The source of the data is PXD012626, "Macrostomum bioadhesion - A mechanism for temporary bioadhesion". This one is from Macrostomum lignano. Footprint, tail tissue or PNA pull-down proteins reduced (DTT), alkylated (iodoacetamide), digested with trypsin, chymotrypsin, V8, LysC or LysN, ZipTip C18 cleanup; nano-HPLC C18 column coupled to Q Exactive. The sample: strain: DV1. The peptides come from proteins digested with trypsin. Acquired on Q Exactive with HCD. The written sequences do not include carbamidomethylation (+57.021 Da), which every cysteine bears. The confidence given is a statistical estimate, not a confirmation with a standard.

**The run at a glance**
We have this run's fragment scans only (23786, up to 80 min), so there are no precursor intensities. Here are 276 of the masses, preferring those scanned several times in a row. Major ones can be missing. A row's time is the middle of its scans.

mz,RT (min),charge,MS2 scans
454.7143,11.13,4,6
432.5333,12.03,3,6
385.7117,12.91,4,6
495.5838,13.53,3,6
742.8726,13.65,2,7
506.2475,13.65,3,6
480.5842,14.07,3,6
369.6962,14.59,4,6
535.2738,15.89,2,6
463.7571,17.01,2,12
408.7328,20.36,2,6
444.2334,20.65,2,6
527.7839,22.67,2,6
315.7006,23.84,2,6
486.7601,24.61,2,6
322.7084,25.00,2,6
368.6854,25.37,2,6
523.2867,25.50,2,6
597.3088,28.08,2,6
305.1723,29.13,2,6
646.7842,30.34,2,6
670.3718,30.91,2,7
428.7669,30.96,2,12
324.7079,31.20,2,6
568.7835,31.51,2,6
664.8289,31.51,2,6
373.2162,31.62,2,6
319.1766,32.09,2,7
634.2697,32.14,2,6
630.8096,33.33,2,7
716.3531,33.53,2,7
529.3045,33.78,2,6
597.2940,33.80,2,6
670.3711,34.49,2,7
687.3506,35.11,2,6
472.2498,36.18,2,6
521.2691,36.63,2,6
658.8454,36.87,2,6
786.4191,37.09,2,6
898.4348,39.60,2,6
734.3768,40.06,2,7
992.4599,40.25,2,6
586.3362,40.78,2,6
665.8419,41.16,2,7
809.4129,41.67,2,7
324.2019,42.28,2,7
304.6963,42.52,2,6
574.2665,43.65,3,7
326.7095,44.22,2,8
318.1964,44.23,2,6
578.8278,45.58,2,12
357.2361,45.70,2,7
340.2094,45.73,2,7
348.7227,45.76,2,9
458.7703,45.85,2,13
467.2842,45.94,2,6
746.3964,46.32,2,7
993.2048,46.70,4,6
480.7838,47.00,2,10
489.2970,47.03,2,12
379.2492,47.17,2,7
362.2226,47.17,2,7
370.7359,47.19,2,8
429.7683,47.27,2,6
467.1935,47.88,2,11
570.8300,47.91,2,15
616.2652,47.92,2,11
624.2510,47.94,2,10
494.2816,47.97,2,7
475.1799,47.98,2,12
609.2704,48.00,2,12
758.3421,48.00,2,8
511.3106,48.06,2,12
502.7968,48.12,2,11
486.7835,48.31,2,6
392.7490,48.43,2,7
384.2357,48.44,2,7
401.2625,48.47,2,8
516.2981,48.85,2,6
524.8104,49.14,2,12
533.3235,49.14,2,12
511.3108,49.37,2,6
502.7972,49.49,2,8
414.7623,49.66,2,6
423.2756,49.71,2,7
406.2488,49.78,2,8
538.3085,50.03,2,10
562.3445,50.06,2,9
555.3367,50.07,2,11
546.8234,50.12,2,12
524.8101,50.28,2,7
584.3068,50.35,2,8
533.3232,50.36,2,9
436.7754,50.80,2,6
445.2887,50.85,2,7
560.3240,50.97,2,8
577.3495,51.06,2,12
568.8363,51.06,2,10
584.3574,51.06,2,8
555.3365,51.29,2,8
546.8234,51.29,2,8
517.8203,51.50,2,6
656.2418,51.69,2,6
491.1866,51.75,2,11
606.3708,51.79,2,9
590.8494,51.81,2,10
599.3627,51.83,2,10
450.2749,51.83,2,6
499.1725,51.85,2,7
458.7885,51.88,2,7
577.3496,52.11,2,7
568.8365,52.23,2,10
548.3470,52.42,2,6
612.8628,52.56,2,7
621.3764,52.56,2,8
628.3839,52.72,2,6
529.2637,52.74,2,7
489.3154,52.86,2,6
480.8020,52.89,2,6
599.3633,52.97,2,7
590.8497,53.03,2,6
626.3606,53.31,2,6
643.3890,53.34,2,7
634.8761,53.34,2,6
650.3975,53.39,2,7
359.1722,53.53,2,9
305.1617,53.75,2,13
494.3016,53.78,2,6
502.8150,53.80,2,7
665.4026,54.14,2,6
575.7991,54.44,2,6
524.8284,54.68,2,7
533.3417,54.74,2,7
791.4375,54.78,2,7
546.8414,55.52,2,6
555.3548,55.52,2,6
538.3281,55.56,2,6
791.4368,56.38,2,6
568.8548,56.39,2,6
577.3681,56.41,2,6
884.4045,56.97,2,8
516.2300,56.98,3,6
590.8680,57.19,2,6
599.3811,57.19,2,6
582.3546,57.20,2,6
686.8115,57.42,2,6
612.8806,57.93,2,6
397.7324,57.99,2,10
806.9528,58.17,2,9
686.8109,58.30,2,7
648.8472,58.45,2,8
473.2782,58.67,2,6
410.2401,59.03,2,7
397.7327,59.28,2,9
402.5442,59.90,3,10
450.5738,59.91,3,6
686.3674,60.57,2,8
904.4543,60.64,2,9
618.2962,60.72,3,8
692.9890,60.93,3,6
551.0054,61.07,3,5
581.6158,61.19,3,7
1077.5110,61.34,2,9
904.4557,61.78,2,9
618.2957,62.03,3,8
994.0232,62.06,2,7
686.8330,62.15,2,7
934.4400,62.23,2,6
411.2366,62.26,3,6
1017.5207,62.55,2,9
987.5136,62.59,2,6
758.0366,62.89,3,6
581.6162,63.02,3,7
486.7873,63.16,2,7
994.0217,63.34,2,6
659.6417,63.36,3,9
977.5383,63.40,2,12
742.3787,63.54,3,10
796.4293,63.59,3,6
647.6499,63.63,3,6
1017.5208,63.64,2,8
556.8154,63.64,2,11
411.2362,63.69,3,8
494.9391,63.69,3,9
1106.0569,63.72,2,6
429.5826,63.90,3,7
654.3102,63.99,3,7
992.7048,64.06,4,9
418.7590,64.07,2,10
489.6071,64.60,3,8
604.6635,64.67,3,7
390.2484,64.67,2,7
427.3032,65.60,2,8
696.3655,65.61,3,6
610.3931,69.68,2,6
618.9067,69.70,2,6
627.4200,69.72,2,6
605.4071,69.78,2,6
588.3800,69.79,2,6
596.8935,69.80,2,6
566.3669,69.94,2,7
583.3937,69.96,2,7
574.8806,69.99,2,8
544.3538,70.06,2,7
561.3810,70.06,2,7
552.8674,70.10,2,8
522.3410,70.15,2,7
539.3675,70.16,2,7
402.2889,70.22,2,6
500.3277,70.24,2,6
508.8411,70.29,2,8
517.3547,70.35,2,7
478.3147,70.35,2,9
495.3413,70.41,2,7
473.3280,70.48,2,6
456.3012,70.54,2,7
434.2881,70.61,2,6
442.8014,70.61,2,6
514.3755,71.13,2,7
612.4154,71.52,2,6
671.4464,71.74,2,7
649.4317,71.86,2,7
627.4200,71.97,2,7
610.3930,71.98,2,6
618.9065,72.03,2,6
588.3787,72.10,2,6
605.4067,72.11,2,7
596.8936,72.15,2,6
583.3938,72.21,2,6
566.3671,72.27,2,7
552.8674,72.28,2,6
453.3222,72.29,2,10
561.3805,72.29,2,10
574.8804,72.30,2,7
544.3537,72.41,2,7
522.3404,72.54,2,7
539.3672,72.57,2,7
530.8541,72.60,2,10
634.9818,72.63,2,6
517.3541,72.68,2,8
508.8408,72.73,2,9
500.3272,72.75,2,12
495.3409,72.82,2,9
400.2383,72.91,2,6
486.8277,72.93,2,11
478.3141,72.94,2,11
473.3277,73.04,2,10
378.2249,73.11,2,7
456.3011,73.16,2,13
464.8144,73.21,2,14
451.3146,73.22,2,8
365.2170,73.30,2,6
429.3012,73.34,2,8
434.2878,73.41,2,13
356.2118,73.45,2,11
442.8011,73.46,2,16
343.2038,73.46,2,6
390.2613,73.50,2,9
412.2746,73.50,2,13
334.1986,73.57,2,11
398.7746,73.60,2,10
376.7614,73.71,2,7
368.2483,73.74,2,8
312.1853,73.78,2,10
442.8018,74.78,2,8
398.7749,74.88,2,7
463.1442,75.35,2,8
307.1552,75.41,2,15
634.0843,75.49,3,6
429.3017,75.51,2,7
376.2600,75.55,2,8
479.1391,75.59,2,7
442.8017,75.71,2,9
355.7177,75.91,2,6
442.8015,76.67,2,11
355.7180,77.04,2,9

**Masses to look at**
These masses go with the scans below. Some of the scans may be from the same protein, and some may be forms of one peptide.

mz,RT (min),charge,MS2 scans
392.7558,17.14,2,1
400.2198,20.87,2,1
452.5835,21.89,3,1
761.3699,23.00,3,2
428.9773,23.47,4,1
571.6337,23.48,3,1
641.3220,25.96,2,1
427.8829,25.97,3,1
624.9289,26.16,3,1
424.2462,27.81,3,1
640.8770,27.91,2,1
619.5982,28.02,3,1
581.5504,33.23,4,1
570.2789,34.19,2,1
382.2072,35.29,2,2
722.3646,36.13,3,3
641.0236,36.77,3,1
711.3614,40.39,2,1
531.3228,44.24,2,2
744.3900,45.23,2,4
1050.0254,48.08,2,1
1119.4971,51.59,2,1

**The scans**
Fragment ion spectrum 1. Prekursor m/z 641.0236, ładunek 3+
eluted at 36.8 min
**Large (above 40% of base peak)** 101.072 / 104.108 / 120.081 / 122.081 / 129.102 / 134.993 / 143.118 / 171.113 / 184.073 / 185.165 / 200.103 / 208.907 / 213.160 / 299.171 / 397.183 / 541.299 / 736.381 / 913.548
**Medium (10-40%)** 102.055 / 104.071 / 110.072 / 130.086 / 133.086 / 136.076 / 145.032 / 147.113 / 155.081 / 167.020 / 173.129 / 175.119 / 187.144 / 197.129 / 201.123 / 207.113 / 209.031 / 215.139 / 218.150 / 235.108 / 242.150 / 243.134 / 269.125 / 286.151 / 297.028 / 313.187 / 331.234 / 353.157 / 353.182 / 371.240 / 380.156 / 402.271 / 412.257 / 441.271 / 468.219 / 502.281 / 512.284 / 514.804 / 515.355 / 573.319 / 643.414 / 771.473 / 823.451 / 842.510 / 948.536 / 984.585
Likeliest peptide: VAQLEPGNQAAAQQIALAK
Estimated confidence: almost certain
Assigned peaks:
- y1 +K, 147.11
- y2 +A, 218.15
- y3 +L, 331.23
- y4 +A, 402.27
- y5 +I, 515.36
- y6 +Q, 643.41
- y7 +Q, 771.47
- y8 +A, 842.51
- y9 +A, 913.55
- y10 +A, 984.59
- b2 +VA, 171.11
- b3 +Q, 299.17
- b4 +L, 412.26
- b5 +E, 541.30
- y1-H2O, 129.10
- y1-NH3, 130.09
- y2-NH3, 201.12
- a2, 143.12
- int(PGN), 269.13
- int(AQL), 313.19
- int(PGNQ), 397.18
- int(PGNQA), 468.22
- Q immonium, 101.07
- E immonium, 102.06

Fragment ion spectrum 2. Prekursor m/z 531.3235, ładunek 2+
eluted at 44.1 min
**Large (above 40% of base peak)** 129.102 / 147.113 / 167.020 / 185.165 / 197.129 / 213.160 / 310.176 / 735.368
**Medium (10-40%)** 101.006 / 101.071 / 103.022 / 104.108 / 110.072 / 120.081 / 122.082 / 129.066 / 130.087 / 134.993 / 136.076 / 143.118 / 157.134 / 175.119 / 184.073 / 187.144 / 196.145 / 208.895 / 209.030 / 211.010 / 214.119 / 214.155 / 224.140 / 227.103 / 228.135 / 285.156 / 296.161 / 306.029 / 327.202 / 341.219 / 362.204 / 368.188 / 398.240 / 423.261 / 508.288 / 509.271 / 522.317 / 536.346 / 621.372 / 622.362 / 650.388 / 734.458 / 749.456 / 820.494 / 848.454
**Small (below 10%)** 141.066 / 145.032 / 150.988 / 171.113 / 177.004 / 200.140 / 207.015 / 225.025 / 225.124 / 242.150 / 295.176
Likeliest peptide: QLAVNLLYK
Estimated confidence: almost certain
Assigned peaks:
- y1 +K, 147.11
- y2 +Y, 310.18
- y3 +L, 423.26
- y4 +L, 536.35
- y5 +N, 650.39
- y6 +V, 749.46
- y7 +A, 820.49
- b2 +QL, 242.15
- y1-H2O, 129.10
- y1-NH3, 130.09
- b2-H2O, 224.14
- b2-NH3, 225.12
- b3-H2O, 295.18
- b3-NH3, 296.16
- b5-H2O, 508.29
- b5-NH3, 509.27
- b6-H2O, 621.37
- b6-NH3, 622.36
- b7-H2O, 734.46
- a1, 101.07
- a2, 214.16
- p-H2O++, 522.32
- int(AVN), 285.16
- int(VNL), 327.20
- int(NLL), 341.22
- int(LAVN), 398.24
- Y immonium, 136.08

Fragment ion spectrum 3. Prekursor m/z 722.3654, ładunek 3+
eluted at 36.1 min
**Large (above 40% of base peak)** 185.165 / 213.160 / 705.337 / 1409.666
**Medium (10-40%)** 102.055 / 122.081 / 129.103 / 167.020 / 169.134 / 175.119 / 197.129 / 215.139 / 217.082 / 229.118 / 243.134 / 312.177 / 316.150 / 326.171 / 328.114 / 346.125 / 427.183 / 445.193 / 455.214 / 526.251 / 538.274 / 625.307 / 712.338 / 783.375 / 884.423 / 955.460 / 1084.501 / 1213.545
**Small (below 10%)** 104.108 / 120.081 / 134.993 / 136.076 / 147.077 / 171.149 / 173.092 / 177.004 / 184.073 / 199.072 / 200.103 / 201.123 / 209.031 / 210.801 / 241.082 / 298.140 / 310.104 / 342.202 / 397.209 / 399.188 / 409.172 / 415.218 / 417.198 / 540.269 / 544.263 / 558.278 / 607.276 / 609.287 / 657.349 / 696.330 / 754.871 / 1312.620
Likeliest peptide: VLESEVVPVEEATASSPEHR
Estimated confidence: almost certain
Assigned peaks:
- y1 +R, 175.12
- y2 +H, 312.18
- y4 +PE, 538.27
- y5 +S, 625.31
- y6 +S, 712.34
- y7 +A, 783.38
- y8 +T, 884.42
- y9 +A, 955.46
- y10 +E, 1084.50
- y11 +E, 1213.55
- y11++, 607.28
- y12 +V, 1312.62
- y13 +P, 1409.67
- y13++, 705.34
- y14++ +V, 754.87
- b2 +VL, 213.16
- b3 +E, 342.20
- b5 +SE, 558.28
- b6 +V, 657.35
- y13-H2O++, 696.33
- b5-H2O, 540.27
- a2, 185.17
- int(VP-CO), 169.13
- int(AT), 173.09
- int(VP), 197.13
- int(ES-H2O), 199.07
- int(EV-CO), 201.12
- int(LE-CO), 215.14
- int(ES), 217.08
- int(EV), 229.12
- int(LE), 243.13
- int(SEV-H2O), 298.14
- int(SEV), 316.15
- int(PVE), 326.17
- int(ESE-H2O), 328.11
- int(ESE), 346.13
- int(SEVV), 415.22
- int(ESEV), 445.19
- int(PVEE), 455.21
- int(PVEEA), 526.25
- E immonium, 102.06

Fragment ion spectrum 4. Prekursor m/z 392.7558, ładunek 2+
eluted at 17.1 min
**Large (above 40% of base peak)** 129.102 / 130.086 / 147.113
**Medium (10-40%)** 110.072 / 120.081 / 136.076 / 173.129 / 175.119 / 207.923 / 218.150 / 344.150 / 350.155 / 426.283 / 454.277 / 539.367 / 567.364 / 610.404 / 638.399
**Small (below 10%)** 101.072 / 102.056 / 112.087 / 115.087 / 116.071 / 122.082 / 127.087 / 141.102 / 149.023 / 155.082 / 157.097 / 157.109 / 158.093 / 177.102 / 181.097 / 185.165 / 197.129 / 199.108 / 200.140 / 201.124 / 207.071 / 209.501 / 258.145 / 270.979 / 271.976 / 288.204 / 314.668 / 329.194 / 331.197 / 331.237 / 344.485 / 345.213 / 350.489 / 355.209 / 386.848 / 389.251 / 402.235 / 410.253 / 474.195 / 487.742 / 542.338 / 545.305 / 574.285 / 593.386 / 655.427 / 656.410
Likeliest peptide: RPTVIAK
Estimated confidence: about even
Other candidates: RPTVLAK (about even)
Assigned peaks (first sequence):
- y1 +K, 147.11
- y2 +A, 218.15
- y3 +I, 331.24
- b3 +RPT, 355.21
- b4 +V, 454.28
- b5 +I, 567.36
- b6 +A, 638.40
- y1-H2O, 129.10
- y1-NH3, 130.09
- y2-H2O, 200.14
- y2-NH3, 201.12
- a4, 426.28
- a5, 539.37
- a6, 610.40
- R-NH3 immonium, 112.09

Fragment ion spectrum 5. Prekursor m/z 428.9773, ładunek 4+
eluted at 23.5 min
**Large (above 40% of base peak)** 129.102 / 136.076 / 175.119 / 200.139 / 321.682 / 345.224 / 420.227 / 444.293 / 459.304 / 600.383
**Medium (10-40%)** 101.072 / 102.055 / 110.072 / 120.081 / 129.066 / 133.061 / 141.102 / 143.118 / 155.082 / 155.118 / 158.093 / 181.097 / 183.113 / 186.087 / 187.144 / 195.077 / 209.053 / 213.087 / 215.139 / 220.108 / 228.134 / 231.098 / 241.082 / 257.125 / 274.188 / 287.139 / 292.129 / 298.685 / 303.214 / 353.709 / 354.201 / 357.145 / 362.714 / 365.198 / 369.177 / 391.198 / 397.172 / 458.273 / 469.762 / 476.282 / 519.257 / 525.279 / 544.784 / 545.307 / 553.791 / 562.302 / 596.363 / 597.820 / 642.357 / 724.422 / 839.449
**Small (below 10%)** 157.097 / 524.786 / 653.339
Likeliest peptide: NLYQAGQVDQHGVKR
Estimated confidence: almost certain
Assigned peaks:
- y1 +R, 175.12
- y2 +K, 303.21
- y4 +GV, 459.30
- y5 +H, 596.36
- y5++, 298.69
- y6 +Q, 724.42
- y6++, 362.71
- y7 +D, 839.45
- y7++, 420.23
- y8++ +V, 469.76
- y10++ +GQ, 562.30
- y11++ +A, 597.82
- b2 +NL, 228.13
- b3 +Y, 391.20
- b4 +Q, 519.26
- y1-NH3, 158.09
- y6-NH3++, 354.20
- y9-H2O++, 524.79
- y9-NH3++, 525.28
- y10-NH3++, 553.79
- y12-NH3++, 653.34
- a2, 200.14
- int(AG), 129.07
- int(GV-CO), 129.10
- int(GV), 157.10
- int(GQ), 186.09
- int(QAG), 257.13
- int(YQ), 292.13
- Q immonium, 101.07
- H immonium, 110.07
- Y immonium, 136.08

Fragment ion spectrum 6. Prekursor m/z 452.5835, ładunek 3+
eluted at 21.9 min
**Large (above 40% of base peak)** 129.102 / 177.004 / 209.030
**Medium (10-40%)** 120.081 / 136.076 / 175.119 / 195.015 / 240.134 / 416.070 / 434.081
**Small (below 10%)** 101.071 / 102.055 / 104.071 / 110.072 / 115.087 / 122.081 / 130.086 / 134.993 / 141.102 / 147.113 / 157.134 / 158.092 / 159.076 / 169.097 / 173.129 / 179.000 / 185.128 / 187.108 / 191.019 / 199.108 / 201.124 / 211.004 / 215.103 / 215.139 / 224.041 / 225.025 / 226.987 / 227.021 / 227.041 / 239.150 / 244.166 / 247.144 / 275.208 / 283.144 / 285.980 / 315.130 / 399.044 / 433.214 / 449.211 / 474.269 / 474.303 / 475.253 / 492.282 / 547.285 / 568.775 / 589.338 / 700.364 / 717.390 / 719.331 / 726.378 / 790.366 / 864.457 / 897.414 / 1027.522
Likeliest peptide: KSIYFQDAQKK
Estimated confidence: almost certain
Assigned peaks:
- y1 +K, 147.11
- y2 +K, 275.21
- y4 +AQ, 474.30
- y6 +QD, 717.39
- y7 +F, 864.46
- y8 +Y, 1027.52
- b4, 492.28
- y1-H2O, 129.10
- y1-NH3, 130.09
- y6-NH3, 700.36
- b2-NH3, 199.11
- b4-H2O, 474.27
- b4-NH3, 475.25
- int(QDA), 315.13
- Q immonium, 101.07
- F immonium, 120.08
- Y immonium, 136.08

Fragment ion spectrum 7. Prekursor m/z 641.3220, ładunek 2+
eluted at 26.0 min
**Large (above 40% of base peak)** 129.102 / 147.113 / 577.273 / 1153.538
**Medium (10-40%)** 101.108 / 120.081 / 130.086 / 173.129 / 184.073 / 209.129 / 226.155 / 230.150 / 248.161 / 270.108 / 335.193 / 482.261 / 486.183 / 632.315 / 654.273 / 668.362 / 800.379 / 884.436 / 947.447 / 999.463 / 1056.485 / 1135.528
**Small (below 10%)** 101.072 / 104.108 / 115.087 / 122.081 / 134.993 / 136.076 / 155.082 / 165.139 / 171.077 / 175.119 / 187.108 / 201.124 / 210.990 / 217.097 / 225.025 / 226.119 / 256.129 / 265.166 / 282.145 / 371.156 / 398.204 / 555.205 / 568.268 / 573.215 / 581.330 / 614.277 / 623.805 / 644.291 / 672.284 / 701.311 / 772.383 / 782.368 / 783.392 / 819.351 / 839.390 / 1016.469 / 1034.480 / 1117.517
Likeliest peptide: KPGDTDSVFSTK
Estimated confidence: almost certain
Assigned peaks:
- y1 +K, 147.11
- y2 +T, 248.16
- y3 +S, 335.19
- y4 +F, 482.26
- y5 +V, 581.33
- y6 +S, 668.36
- y7 +D, 783.39
- y8 +T, 884.44
- y9 +D, 999.46
- y10 +G, 1056.49
- y11 +P, 1153.54
- y11++, 577.27
- b2 +KP, 226.16
- b4 +GD, 398.20
- b6 +TD, 614.28
- b7 +S, 701.31
- b8 +V, 800.38
- b9 +F, 947.45
- b10 +S, 1034.48
- b11 +T, 1135.53
- b11++, 568.27
- y1-H2O, 129.10
- y1-NH3, 130.09
- y2-H2O, 230.15
- b2-NH3, 209.13
- b3-H2O, 265.17
- b8-H2O, 782.37
- b10-H2O, 1016.47
- b11-H2O, 1117.52
- a1, 101.11
- a8, 772.38
- p-H2O++, 632.32
- int(PG), 155.08
- int(SV), 187.11
- int(PGD), 270.11
- int(PGDT), 371.16
- int(PGDTD), 486.18
- int(PGDTDS), 573.22
- F immonium, 120.08

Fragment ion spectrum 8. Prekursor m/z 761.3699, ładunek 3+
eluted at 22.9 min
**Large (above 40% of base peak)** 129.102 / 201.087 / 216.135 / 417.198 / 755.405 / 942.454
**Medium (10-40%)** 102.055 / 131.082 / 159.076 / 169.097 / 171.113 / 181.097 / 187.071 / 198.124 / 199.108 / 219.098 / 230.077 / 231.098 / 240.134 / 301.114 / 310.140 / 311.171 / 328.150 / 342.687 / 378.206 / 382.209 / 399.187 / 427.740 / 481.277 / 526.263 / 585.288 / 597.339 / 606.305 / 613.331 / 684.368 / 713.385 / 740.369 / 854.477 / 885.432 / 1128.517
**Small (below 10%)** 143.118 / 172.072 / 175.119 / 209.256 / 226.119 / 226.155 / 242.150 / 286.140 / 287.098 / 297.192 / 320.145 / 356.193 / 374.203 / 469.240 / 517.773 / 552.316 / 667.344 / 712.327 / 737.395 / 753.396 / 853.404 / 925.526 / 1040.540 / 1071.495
Likeliest peptide: SASKPAAAAVADNGEGGDKPAPTEA
Estimated confidence: almost certain
Assigned peaks:
- y2 +EA, 219.10
- y3 +T, 320.15
- y4 +P, 417.20
- y6 +PA, 585.29
- y7 +K, 713.39
- y9 +GD, 885.43
- y10 +G, 942.45
- y11 +E, 1071.50
- y12 +G, 1128.52
- b2 +SA, 159.08
- b4 +SK, 374.20
- b7 +PAA, 613.33
- b8 +A, 684.37
- b8++, 342.69
- b9 +A, 755.41
- b9++, 378.21
- b10 +V, 854.48
- b10++, 427.74
- b12 +AD, 1040.54
- b14++ +NG, 606.31
- y2-H2O, 201.09
- y4-H2O, 399.19
- b4-H2O, 356.19
- b8-NH3, 667.34
- b9-H2O, 737.40
- a2, 131.08
- int(AV-CO), 143.12
- int(PA), 169.10
- int(AV), 171.11
- int(NG), 172.07
- int(PT-H2O), 181.10
- int(AD), 187.07
- int(SK-H2O), 198.12
- int(PT), 199.11
- int(SK), 216.14
- int(KP), 226.16
- int(DN), 230.08
- int(TE), 231.10
- int(PAA), 240.13
- int(AAV), 242.15
- int(VAD), 286.14
- int(DNG), 287.10
- int(KPA), 297.19
- int(ADN), 301.11
- int(PTE-H2O), 310.14
- int(PAAA), 311.17
- int(PTE), 328.15
- int(PAAAA), 382.21
- int(PAAAAV), 481.28
- E immonium, 102.06

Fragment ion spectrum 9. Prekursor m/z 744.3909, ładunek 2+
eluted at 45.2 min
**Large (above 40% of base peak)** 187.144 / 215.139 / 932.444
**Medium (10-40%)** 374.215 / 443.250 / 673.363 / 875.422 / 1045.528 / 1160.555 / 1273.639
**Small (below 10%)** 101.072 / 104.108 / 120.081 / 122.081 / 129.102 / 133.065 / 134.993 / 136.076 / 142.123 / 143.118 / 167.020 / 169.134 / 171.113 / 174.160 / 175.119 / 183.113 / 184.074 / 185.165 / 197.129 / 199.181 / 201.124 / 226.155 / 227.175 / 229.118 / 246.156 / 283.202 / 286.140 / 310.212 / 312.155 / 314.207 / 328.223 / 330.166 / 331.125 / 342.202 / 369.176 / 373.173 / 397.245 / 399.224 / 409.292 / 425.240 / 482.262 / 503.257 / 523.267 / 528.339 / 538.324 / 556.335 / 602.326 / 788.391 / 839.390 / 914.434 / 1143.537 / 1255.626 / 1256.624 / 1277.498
Likeliest peptide: TILDIGSDAVEGAAR
Estimated confidence: almost certain
Assigned peaks:
- y1 +R, 175.12
- y2 +A, 246.16
- y4 +GA, 374.22
- y5 +E, 503.26
- y6 +V, 602.33
- y7 +A, 673.36
- y8 +D, 788.39
- y9 +S, 875.42
- y10 +G, 932.44
- y11 +I, 1045.53
- y11++, 523.27
- y12 +D, 1160.56
- y13 +L, 1273.64
- b2 +TI, 215.14
- b3 +L, 328.22
- b4 +D, 443.25
- b5 +I, 556.34
- y10-H2O, 914.43
- y12-NH3, 1143.54
- y13-H2O, 1255.63
- y13-NH3, 1256.62
- b2-H2O, 197.13
- b3-H2O, 310.21
- b4-H2O, 425.24
- b5-H2O, 538.32
- a2, 187.14
- a5, 528.34
- int(IG-CO), 143.12
- int(IG), 171.11
- int(IL-CO), 199.18
- int(LD-CO), 201.12
- int(IL), 227.18
- int(LD), 229.12
- int(DIG), 286.14
- int(GSDA), 331.13
- int(ILD), 342.20
- int(DIGS), 373.17
- int(LDIG), 399.22

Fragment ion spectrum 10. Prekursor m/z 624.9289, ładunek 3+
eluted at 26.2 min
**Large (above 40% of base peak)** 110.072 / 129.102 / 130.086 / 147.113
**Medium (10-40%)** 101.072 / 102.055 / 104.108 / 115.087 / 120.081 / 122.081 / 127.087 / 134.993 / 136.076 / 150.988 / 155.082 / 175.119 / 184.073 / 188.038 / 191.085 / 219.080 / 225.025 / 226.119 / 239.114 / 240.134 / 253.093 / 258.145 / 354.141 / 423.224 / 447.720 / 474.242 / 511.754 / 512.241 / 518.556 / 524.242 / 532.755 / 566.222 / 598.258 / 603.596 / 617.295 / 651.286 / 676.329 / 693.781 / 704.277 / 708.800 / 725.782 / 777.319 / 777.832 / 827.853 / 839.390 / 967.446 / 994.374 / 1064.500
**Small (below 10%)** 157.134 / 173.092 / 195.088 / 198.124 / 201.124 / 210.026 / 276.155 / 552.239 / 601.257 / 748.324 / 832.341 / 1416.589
Likeliest peptide: M(ox)ATHDYDEAREDFEK
Estimated confidence: almost certain
Assigned peaks:
- y1 +K, 147.11
- y2 +E, 276.16
- y3 +F, 423.22
- y7++, 447.72
- y8++ +E, 512.24
- y10++ +YD, 651.29
- y11 +D, 1416.59
- y11++, 708.80
- y12+++ +H, 518.56
- y13++ +T, 827.85
- y13+++, 552.24
- b2 +M(ox)A, 219.08
- b12++, 725.78
- y1-H2O, 129.10
- y1-NH3, 130.09
- y2-H2O, 258.15
- b2-CH4SO, 155.08
- a2, 191.09
- p-CH4SO+++, 603.60
- int(THD), 354.14
- E immonium, 102.06
- H immonium, 110.07
- F immonium, 120.08
- Y immonium, 136.08
Likely also present: LAPQYEEAATR, 2+, precursor 624.82. Ions: y1 175.12, y6 676.33, y7 839.39, y8 967.45, y9 1064.50

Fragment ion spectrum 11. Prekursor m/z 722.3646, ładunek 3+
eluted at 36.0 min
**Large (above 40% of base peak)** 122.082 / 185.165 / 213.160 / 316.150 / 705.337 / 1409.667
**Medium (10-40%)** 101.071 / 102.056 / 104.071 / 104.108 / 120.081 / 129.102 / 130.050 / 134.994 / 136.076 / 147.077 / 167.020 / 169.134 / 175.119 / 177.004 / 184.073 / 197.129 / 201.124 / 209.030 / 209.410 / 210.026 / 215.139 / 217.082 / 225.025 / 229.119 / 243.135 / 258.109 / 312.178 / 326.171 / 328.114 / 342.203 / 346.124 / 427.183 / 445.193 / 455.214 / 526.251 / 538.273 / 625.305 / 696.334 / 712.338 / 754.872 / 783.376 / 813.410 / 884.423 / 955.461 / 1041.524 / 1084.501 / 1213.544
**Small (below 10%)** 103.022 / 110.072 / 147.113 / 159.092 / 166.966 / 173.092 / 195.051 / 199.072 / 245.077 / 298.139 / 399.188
Same precursor as scan 3 and at about the same time. Recurring here: scan 3's y7, y8, y9, y10, y11, y13, y13++ and y14++.
Likeliest peptide: VLESEVVPVEEATASSPEHR
Estimated confidence: almost certain
Assigned peaks:
- y1 +R, 175.12
- y2 +H, 312.18
- y4 +PE, 538.27
- y5 +S, 625.31
- y6 +S, 712.34
- y7 +A, 783.38
- y8 +T, 884.42
- y9 +A, 955.46
- y10 +E, 1084.50
- y11 +E, 1213.54
- y13 +PV, 1409.67
- y13++, 705.34
- y14++ +V, 754.87
- b2 +VL, 213.16
- b3 +E, 342.20
- y13-H2O++, 696.33
- a2, 185.17
- int(VP-CO), 169.13
- int(AT), 173.09
- int(VP), 197.13
- int(ES-H2O), 199.07
- int(EV-CO), 201.12
- int(LE-CO), 215.14
- int(ES), 217.08
- int(EV), 229.12
- int(LE), 243.14
- int(SEV-H2O), 298.14
- int(SEV), 316.15
- int(PVE), 326.17
- int(ESE-H2O), 328.11
- int(ESE), 346.12
- int(ESEV), 445.19
- int(PVEE), 455.21
- int(PVEEA), 526.25
- E immonium, 102.06
- H immonium, 110.07

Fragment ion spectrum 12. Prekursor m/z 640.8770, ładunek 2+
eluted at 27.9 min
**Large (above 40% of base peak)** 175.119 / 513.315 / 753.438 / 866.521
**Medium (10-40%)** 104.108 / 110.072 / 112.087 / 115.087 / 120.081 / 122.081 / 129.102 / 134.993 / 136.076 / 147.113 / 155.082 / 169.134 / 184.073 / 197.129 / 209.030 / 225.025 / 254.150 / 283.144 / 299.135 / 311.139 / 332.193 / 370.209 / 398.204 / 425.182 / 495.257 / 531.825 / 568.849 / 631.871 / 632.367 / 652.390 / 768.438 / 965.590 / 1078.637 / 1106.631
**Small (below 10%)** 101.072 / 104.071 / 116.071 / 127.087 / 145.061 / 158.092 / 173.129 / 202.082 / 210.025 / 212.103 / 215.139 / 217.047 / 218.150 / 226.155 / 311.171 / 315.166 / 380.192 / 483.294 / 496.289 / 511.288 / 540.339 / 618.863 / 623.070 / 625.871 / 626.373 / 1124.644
Likeliest peptide: SGGPVLTRPLQR
Estimated confidence: almost certain
Assigned peaks:
- y1 +R, 175.12
- y4 +PLQ, 513.32
- y9++, 540.34
- y10++ +G, 568.85
- b2 +SG, 145.06
- b3 +G, 202.08
- b4 +P, 299.14
- b5 +V, 398.20
- b6 +L, 511.29
- b8 +TR, 768.44
- b11 +PLQ, 1106.63
- y1-NH3, 158.09
- y4-NH3, 496.29
- y5-NH3, 652.39
- y6-NH3, 753.44
- y7-NH3, 866.52
- y8-NH3, 965.59
- y8-NH3++, 483.29
- y9-NH3++, 531.83
- b3-H2O, 184.07
- b5-H2O, 380.19
- a5, 370.21
- a11, 1078.64
- p-H2O++, 631.87
- p-NH3++, 632.37
- int(GP-CO), 127.09
- int(GP), 155.08
- int(PV-CO), 169.13
- int(PV), 197.13
- int(GGP), 212.10
- int(LT), 215.14
- int(GPV), 254.15
- int(GGPV), 311.17
- Q immonium, 101.07
- R-NH3 immonium, 112.09

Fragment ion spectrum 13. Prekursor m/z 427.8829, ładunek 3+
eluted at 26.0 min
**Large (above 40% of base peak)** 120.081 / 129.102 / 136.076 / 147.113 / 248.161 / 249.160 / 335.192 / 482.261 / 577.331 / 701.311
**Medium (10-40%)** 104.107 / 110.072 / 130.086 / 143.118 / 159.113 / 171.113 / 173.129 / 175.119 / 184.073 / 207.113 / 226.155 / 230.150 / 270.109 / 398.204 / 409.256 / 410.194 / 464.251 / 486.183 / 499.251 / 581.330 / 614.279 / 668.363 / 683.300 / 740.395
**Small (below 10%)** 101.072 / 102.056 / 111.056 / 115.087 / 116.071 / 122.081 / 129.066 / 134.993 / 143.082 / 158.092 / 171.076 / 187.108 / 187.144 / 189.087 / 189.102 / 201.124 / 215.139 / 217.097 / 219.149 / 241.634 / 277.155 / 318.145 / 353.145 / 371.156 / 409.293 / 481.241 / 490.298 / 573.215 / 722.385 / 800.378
The same neutral mass as scan 7, at another charge and at about the same time. Shared peaks include that scan's b7, b8, y1, y2, y3, y4, y5 and y6.
Likeliest peptide: KPGDTDSVFSTK
Estimated confidence: almost certain
Assigned peaks:
- y1 +K, 147.11
- y2 +T, 248.16
- y3 +S, 335.19
- y4 +F, 482.26
- y4++, 241.63
- y5 +V, 581.33
- y6 +S, 668.36
- b2 +KP, 226.16
- b4 +GD, 398.20
- b5 +T, 499.25
- b6 +D, 614.28
- b7 +S, 701.31
- b8 +V, 800.38
- y1-H2O, 129.10
- y1-NH3, 130.09
- y2-H2O, 230.15
- y2-NH3++, 116.07
- y4-H2O, 464.25
- b5-H2O, 481.24
- b7-H2O, 683.30
- int(SV-CO), 159.11
- int(ST-H2O), 171.08
- int(SV), 187.11
- int(ST), 189.09
- int(PGD), 270.11
- int(PGDT), 371.16
- int(PGDTD), 486.18
- int(PGDTDS), 573.22
- F immonium, 120.08

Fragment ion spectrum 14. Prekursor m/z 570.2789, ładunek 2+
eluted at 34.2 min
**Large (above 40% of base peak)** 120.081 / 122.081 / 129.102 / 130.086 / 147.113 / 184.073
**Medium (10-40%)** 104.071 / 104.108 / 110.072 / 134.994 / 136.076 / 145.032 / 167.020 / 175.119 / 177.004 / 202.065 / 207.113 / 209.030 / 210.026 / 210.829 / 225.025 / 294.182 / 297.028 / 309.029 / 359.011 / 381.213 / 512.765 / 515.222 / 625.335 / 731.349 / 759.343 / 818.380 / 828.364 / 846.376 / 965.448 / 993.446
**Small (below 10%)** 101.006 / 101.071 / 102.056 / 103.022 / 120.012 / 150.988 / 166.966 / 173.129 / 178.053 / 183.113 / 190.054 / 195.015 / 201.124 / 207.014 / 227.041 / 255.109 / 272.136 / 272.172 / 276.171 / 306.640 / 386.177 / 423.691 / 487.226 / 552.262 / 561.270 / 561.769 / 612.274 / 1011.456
Likeliest peptide: DRNEPFSFK
Estimated confidence: almost certain
Assigned peaks:
- y1 +K, 147.11
- y2 +F, 294.18
- y3 +S, 381.21
- y5 +PF, 625.34
- y8++ +RNE, 512.77
- b2 +DR, 272.14
- b3 +N, 386.18
- b4 +E, 515.22
- b5 +P, 612.27
- b5++, 306.64
- b6 +F, 759.34
- b7 +S, 846.38
- b7++, 423.69
- b8 +F, 993.45
- y1-H2O, 129.10
- y1-NH3, 130.09
- y2-H2O, 276.17
- b2-NH3, 255.11
- b7-H2O, 828.36
- a4, 487.23
- a6, 731.35
- a7, 818.38
- a8, 965.45
- p-H2O++, 561.27
- p-NH3++, 561.77
- E immonium, 102.06
- F immonium, 120.08

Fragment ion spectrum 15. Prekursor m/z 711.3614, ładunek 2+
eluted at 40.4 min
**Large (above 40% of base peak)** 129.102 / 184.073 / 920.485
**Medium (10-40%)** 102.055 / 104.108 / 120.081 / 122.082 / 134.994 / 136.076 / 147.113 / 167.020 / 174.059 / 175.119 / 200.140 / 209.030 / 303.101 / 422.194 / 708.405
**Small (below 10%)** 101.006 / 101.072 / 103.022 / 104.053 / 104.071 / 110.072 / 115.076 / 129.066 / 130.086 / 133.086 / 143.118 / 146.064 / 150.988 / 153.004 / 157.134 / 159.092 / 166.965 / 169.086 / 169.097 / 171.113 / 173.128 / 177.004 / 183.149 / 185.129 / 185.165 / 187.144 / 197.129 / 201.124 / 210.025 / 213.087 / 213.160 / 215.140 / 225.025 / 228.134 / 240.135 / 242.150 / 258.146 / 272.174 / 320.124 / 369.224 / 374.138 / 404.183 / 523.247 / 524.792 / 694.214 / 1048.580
Likeliest peptide: (ac)-MEAKPDLASVYR
Estimated confidence: almost certain
Assigned peaks:
- y1 +R, 175.12
- y6, 708.41
- y8 +PD, 920.49
- y9 +K, 1048.58
- y9++, 524.79
- b1 +(ac)-M, 174.06
- b2 +E, 303.10
- b3 +A, 374.14
- a1, 146.06
- int(ASV-H2O), 240.14
- int(ASV), 258.15
- E immonium, 102.06
- M immonium, 104.05
- Y immonium, 136.08

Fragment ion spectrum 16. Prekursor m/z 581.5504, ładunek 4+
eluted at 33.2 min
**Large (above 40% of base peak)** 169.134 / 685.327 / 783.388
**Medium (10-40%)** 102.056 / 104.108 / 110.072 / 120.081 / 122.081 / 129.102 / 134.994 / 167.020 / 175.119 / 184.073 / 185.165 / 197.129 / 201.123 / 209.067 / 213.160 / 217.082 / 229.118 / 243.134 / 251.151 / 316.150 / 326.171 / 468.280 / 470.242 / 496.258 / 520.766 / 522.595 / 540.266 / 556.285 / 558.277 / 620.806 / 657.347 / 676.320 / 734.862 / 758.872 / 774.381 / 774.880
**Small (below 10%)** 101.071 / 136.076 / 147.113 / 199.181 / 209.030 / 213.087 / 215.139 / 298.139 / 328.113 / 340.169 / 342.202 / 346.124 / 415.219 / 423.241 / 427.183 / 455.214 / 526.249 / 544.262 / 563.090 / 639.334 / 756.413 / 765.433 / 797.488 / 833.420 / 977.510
Likeliest peptide: VLESEVVPVEEATASSPEHRR at M+2
Estimated confidence: almost certain
Assigned peaks:
- y1 +R, 175.12
- y3 +HR, 468.28
- y8++, 470.24
- y9++ +T, 520.77
- y10++ +A, 556.29
- y11++ +E, 620.81
- y12++ +E, 685.33
- y13++ +V, 734.86
- y14++ +P, 783.39
- y14+++, 522.60
- b2 +VL, 213.16
- b3 +E, 342.20
- b5 +SE, 558.28
- b6 +V, 657.35
- b7 +V, 756.41
- y12-H2O++, 676.32
- y14-H2O++, 774.38
- y14-NH3++, 774.88
- b5-H2O, 540.27
- b6-H2O, 639.33
- a2, 185.17
- int(VP-CO), 169.13
- int(VP), 197.13
- int(EV-CO), 201.12
- int(LE-CO), 215.14
- int(ES), 217.08
- int(EV), 229.12
- int(LE), 243.13
- int(SEV-H2O), 298.14
- int(SEV), 316.15
- int(PVE), 326.17
- int(ESE-H2O), 328.11
- int(ESE), 346.12
- int(SEVV), 415.22
- int(PVEE), 455.21
- int(PVEEA), 526.25
- E immonium, 102.06
- H immonium, 110.07

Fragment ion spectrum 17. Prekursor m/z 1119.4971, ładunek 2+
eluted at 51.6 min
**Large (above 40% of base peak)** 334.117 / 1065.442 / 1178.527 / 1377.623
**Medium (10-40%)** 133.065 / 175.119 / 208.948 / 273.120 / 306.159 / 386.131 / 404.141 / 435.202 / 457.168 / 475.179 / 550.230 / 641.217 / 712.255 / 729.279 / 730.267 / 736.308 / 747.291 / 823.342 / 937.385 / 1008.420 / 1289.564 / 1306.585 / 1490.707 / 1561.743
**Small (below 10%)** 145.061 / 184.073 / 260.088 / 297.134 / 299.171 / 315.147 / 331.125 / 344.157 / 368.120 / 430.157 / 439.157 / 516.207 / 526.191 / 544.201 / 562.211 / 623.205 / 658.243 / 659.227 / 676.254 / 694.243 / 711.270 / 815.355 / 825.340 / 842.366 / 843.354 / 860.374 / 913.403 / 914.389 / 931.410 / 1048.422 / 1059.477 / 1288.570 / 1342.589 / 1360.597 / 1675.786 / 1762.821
Likeliest peptide: unassigned

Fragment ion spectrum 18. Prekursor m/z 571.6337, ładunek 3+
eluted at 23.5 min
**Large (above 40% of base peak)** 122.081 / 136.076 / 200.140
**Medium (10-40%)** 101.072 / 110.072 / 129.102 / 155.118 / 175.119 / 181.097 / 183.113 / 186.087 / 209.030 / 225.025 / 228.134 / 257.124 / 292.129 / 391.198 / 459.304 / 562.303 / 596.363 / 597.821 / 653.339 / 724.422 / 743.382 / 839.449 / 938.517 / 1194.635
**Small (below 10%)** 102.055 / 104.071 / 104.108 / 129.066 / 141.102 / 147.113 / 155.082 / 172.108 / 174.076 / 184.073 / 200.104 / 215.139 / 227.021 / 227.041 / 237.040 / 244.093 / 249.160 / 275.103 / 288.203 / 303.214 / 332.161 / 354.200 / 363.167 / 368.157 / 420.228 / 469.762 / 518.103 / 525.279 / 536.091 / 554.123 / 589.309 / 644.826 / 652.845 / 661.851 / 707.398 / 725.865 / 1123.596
Same neutral mass as scan 5, at another charge and at about the same time. The peaks in common include scan 5's y4, y5, y6, y7, y7++, y8++, y10++ and y11++.
Likeliest peptide: NLYQAGQVDQHGVKR
Estimated confidence: almost certain
Assigned peaks:
- y1 +R, 175.12
- y2 +K, 303.21
- y4 +GV, 459.30
- y5 +H, 596.36
- y6 +Q, 724.42
- y7 +D, 839.45
- y7++, 420.23
- y8 +V, 938.52
- y8++, 469.76
- y10 +GQ, 1123.60
- y10++, 562.30
- y11 +A, 1194.64
- y11++, 597.82
- y12++ +Q, 661.85
- y13++ +Y, 743.38
- b2 +NL, 228.13
- b3 +Y, 391.20
- y6-NH3, 707.40
- y6-NH3++, 354.20
- y9-NH3++, 525.28
- y11-NH3++, 589.31
- y12-H2O++, 652.85
- y12-NH3++, 653.34
- a2, 200.14
- int(AG), 129.07
- int(QA-CO), 172.11
- int(GQ), 186.09
- int(QA), 200.10
- int(DQ), 244.09
- int(QAG), 257.12
- int(YQ), 292.13
- int(YQA), 363.17
- Q immonium, 101.07
- H immonium, 110.07
- Y immonium, 136.08

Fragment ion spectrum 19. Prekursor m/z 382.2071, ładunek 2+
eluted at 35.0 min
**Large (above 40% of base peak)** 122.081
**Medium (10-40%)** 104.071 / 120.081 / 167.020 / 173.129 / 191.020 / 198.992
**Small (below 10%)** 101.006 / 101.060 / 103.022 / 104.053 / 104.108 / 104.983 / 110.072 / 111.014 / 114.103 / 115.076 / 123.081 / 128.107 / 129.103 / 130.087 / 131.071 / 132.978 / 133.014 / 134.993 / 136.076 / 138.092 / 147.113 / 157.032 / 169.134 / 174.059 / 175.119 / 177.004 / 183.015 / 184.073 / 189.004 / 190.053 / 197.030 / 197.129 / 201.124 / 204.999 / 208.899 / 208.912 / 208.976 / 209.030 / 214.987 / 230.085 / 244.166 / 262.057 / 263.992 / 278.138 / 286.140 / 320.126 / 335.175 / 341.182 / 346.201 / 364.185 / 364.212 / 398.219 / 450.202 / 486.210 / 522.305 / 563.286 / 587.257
Likeliest peptide: SILDGMK
Estimated confidence: more likely than not
Assigned peaks:
- y1 +K, 147.11
- y3 +GM, 335.18
- y4 +D, 450.20
- y5 +L, 563.29
- b2 +SI, 201.12
- y1-H2O, 129.10
- y1-NH3, 130.09
- a2, 173.13
- M immonium, 104.05

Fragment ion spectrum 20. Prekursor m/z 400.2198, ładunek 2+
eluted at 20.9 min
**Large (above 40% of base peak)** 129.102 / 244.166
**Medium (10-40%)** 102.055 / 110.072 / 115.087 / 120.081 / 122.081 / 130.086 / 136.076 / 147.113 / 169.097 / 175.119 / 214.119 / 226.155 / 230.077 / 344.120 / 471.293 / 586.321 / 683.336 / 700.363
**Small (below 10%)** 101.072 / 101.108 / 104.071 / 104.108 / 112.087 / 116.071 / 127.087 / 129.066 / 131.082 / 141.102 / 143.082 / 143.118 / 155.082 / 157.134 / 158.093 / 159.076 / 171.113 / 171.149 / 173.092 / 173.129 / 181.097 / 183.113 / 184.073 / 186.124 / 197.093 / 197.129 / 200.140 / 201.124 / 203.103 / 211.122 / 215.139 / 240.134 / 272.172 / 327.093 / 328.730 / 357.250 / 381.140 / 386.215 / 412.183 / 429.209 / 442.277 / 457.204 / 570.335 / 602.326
Likeliest peptide: VNDNLPK
Estimated confidence: almost certain
Assigned peaks:
- y1 +K, 147.11
- y2 +P, 244.17
- y3 +L, 357.25
- y4 +N, 471.29
- y5 +D, 586.32
- y6 +N, 700.36
- b2 +VN, 214.12
- y1-H2O, 129.10
- y1-NH3, 130.09
- y2-H2O, 226.16
- y6-NH3, 683.34
- b2-NH3, 197.09
- a2, 186.12
- int(NDN), 344.12
- int(NDNL), 457.20
- K immonium, 101.11

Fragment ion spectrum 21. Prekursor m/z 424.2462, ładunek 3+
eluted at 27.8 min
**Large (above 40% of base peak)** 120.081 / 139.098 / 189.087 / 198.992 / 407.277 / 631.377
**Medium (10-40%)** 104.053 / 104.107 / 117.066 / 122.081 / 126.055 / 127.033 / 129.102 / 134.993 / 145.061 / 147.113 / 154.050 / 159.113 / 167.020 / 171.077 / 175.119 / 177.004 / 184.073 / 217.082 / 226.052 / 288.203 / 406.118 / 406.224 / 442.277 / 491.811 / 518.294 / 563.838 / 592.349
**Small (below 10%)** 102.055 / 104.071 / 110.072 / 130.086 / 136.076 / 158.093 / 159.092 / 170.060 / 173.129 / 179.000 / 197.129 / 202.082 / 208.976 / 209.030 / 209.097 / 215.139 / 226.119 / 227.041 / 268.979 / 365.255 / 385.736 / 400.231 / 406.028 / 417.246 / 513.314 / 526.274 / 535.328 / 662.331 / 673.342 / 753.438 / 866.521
Likeliest peptide: SGGSVLTRPLQR
Estimated confidence: almost certain
Assigned peaks:
- y1 +R, 175.12
- y4 +PLQ, 513.31
- y6++ +TR, 385.74
- y7++ +L, 442.28
- y8++ +V, 491.81
- y9++ +S, 535.33
- y10++ +G, 563.84
- y11++ +G, 592.35
- b2 +SG, 145.06
- b3 +G, 202.08
- y1-NH3, 158.09
- y6-NH3, 753.44
- y7-NH3, 866.52
- b3-H2O, 184.07
- a2, 117.07

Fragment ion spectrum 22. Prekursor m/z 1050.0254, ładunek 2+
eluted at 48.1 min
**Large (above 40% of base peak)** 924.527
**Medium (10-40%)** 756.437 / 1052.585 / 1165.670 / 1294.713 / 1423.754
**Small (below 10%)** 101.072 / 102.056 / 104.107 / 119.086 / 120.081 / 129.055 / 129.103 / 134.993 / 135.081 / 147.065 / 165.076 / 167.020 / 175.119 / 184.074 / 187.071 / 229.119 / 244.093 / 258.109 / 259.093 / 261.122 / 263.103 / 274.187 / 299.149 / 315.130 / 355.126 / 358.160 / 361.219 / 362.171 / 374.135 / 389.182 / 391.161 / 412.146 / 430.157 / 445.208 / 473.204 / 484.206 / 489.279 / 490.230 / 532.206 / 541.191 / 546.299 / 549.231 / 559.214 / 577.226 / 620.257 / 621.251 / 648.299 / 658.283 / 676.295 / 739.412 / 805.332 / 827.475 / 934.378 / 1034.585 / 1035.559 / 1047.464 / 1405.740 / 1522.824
Likeliest peptide: GEQDFVEELQPAPLGQSVR
Estimated confidence: almost certain
Assigned peaks:
- y1 +R, 175.12
- y2 +V, 274.19
- y3 +S, 361.22
- y4 +Q, 489.28
- y5 +G, 546.30
- y7 +PL, 756.44
- y8 +A, 827.48
- y9 +P, 924.53
- y10 +Q, 1052.59
- y11 +L, 1165.67
- y12 +E, 1294.71
- y13 +E, 1423.75
- y14 +V, 1522.82
- b2 +GE, 187.07
- b3 +Q, 315.13
- b4 +D, 430.16
- b5 +F, 577.23
- b6 +V, 676.30
- b7 +E, 805.33
- b8 +E, 934.38
- b9 +L, 1047.46
- y7-NH3, 739.41
- y10-NH3, 1035.56
- y13-H2O, 1405.74
- b4-H2O, 412.15
- b5-H2O, 559.21
- b6-H2O, 658.28
- a5, 549.23
- a6, 648.30
- int(VE), 229.12
- int(QD), 244.09
- int(EQ), 258.11
- int(EE), 259.09
- int(DF), 263.10
- int(VEE), 358.16
- int(DFV), 362.17
- int(QDF), 391.16
- int(QDFV), 490.23
- Q immonium, 101.07
- E immonium, 102.06
- F immonium, 120.08

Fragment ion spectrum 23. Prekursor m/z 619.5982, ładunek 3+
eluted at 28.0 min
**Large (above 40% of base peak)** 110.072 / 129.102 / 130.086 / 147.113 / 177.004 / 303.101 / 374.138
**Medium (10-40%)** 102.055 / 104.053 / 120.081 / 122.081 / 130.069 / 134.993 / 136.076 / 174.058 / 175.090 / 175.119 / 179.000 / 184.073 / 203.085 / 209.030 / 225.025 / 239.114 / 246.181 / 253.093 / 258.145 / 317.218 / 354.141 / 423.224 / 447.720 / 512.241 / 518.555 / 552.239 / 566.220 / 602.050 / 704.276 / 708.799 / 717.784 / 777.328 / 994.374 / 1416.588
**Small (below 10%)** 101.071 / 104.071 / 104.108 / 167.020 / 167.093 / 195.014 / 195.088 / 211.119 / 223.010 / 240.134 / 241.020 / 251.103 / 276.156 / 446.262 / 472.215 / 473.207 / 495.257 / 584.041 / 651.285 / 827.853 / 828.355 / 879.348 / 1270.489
Against scan 10, the neutral mass is about 15.99 Da lighter. Shared peaks include that scan's y7++, y8++, y10++, y11, y11++, y12+++, y13++ and y13+++. Shifted by that mass, divided by the ion's charge: scan 10's b2 to 203.09, b12++ to 717.78.
Likeliest peptide: MATHDYDEAREDFEK
Estimated confidence: almost certain
Assigned peaks:
- y1 +K, 147.11
- y2 +E, 276.16
- y3 +F, 423.22
- y7++, 447.72
- y8++ +E, 512.24
- y10++ +YD, 651.29
- y11 +D, 1416.59
- y11++, 708.80
- y12++ +H, 777.33
- y12+++, 518.56
- y13++ +T, 827.85
- y13+++, 552.24
- b2 +MA, 203.09
- b12++, 717.78
- y1-H2O, 129.10
- y1-NH3, 130.09
- y2-H2O, 258.15
- y2-NH3++, 130.07
- a2, 175.09
- int(THD), 354.14
- int(DEAR), 472.22
- E immonium, 102.06
- M immonium, 104.05
- H immonium, 110.07
- F immonium, 120.08
- Y immonium, 136.08
- y13++ isotope, 828.36

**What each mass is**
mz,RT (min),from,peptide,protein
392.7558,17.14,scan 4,RPTVIAK (I or L uncertain),FAD-binding PCMH-type domain-containing protein (A0A1I8GWF4)
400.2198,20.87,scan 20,VNDNLPK,FAD-binding PCMH-type domain-containing protein (A0A1I8GWF4)
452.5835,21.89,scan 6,KSIYFQDAQKK,FAD-binding PCMH-type domain-containing protein (A0A1I8GWF4)
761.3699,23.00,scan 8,SASKPAAAAVADNGEGGDKPAPTEA,peptidylprolyl isomerase (A0A267GFL2)
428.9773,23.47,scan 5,NLYQAGQVDQHGVKR,FAD-binding PCMH-type domain-containing protein (A0A1I8GWF4)
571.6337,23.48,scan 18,NLYQAGQVDQHGVKR,FAD-binding PCMH-type domain-containing protein (A0A1I8GWF4)
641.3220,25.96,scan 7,KPGDTDSVFSTK,FAD-binding PCMH-type domain-containing protein (A0A1I8GWF4)
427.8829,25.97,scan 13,KPGDTDSVFSTK,FAD-binding PCMH-type domain-containing protein (A0A1I8GWF4)
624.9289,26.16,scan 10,M(ox)ATHDYDEAREDFEK,peptidylprolyl isomerase (A0A267GFL2)
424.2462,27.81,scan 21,SGGSVLTRPLQR,a variant or close relative of FAD-binding PCMH-type domain-containing protein (A0A1I8GWF4)
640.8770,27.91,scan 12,SGGPVLTRPLQR,FAD-binding PCMH-type domain-containing protein (A0A1I8GWF4)
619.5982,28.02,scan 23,MATHDYDEAREDFEK,peptidylprolyl isomerase (A0A267GFL2)
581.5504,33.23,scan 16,VLESEVVPVEEATASSPEHRR at M+2,FAD-binding PCMH-type domain-containing protein (A0A1I8GWF4)
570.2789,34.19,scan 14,DRNEPFSFK,peptidylprolyl isomerase (A0A267GFL2)
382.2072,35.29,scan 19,SILDGMK (uncertain),"FAD-binding PCMH-type domain-containing protein (A0A1I8GWF4), if the peptide is right"
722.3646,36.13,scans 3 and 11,VLESEVVPVEEATASSPEHR,FAD-binding PCMH-type domain-containing protein (A0A1I8GWF4)
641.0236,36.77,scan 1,VAQLEPGNQAAAQQIALAK,peptidylprolyl isomerase (A0A267GFL2)
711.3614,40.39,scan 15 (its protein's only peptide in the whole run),(ac)-MEAKPDLASVYR,EF-hand domain-containing protein (A0A1I8IAG6) (rests on one peptide)
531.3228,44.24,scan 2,QLAVNLLYK,FAD-binding PCMH-type domain-containing protein (A0A1I8GWF4)
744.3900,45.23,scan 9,TILDIGSDAVEGAAR,FAD-binding PCMH-type domain-containing protein (A0A1I8GWF4)
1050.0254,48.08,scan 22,GEQDFVEELQPAPLGQSVR,FAD-binding PCMH-type domain-containing protein (A0A1I8GWF4)
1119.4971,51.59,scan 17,no label,-

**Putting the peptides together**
- Scans 1, 8, 10, 14 and 23: 4 peptides of peptidylprolyl isomerase (BOX15_Mlig019217g1, A0A267GFL2). These scans cover residues 87-95, 377-410 and 441-465 of its 465 residues.
- Scans 2, 3, 4, 5, 6, 7, 9, 11, 12, 13, 16, 18, 20, 21 and 22: 12 peptides of FAD-binding PCMH-type domain-containing protein (A0A1I8GWF4) or of its close relatives. Scan 19 may belong here too.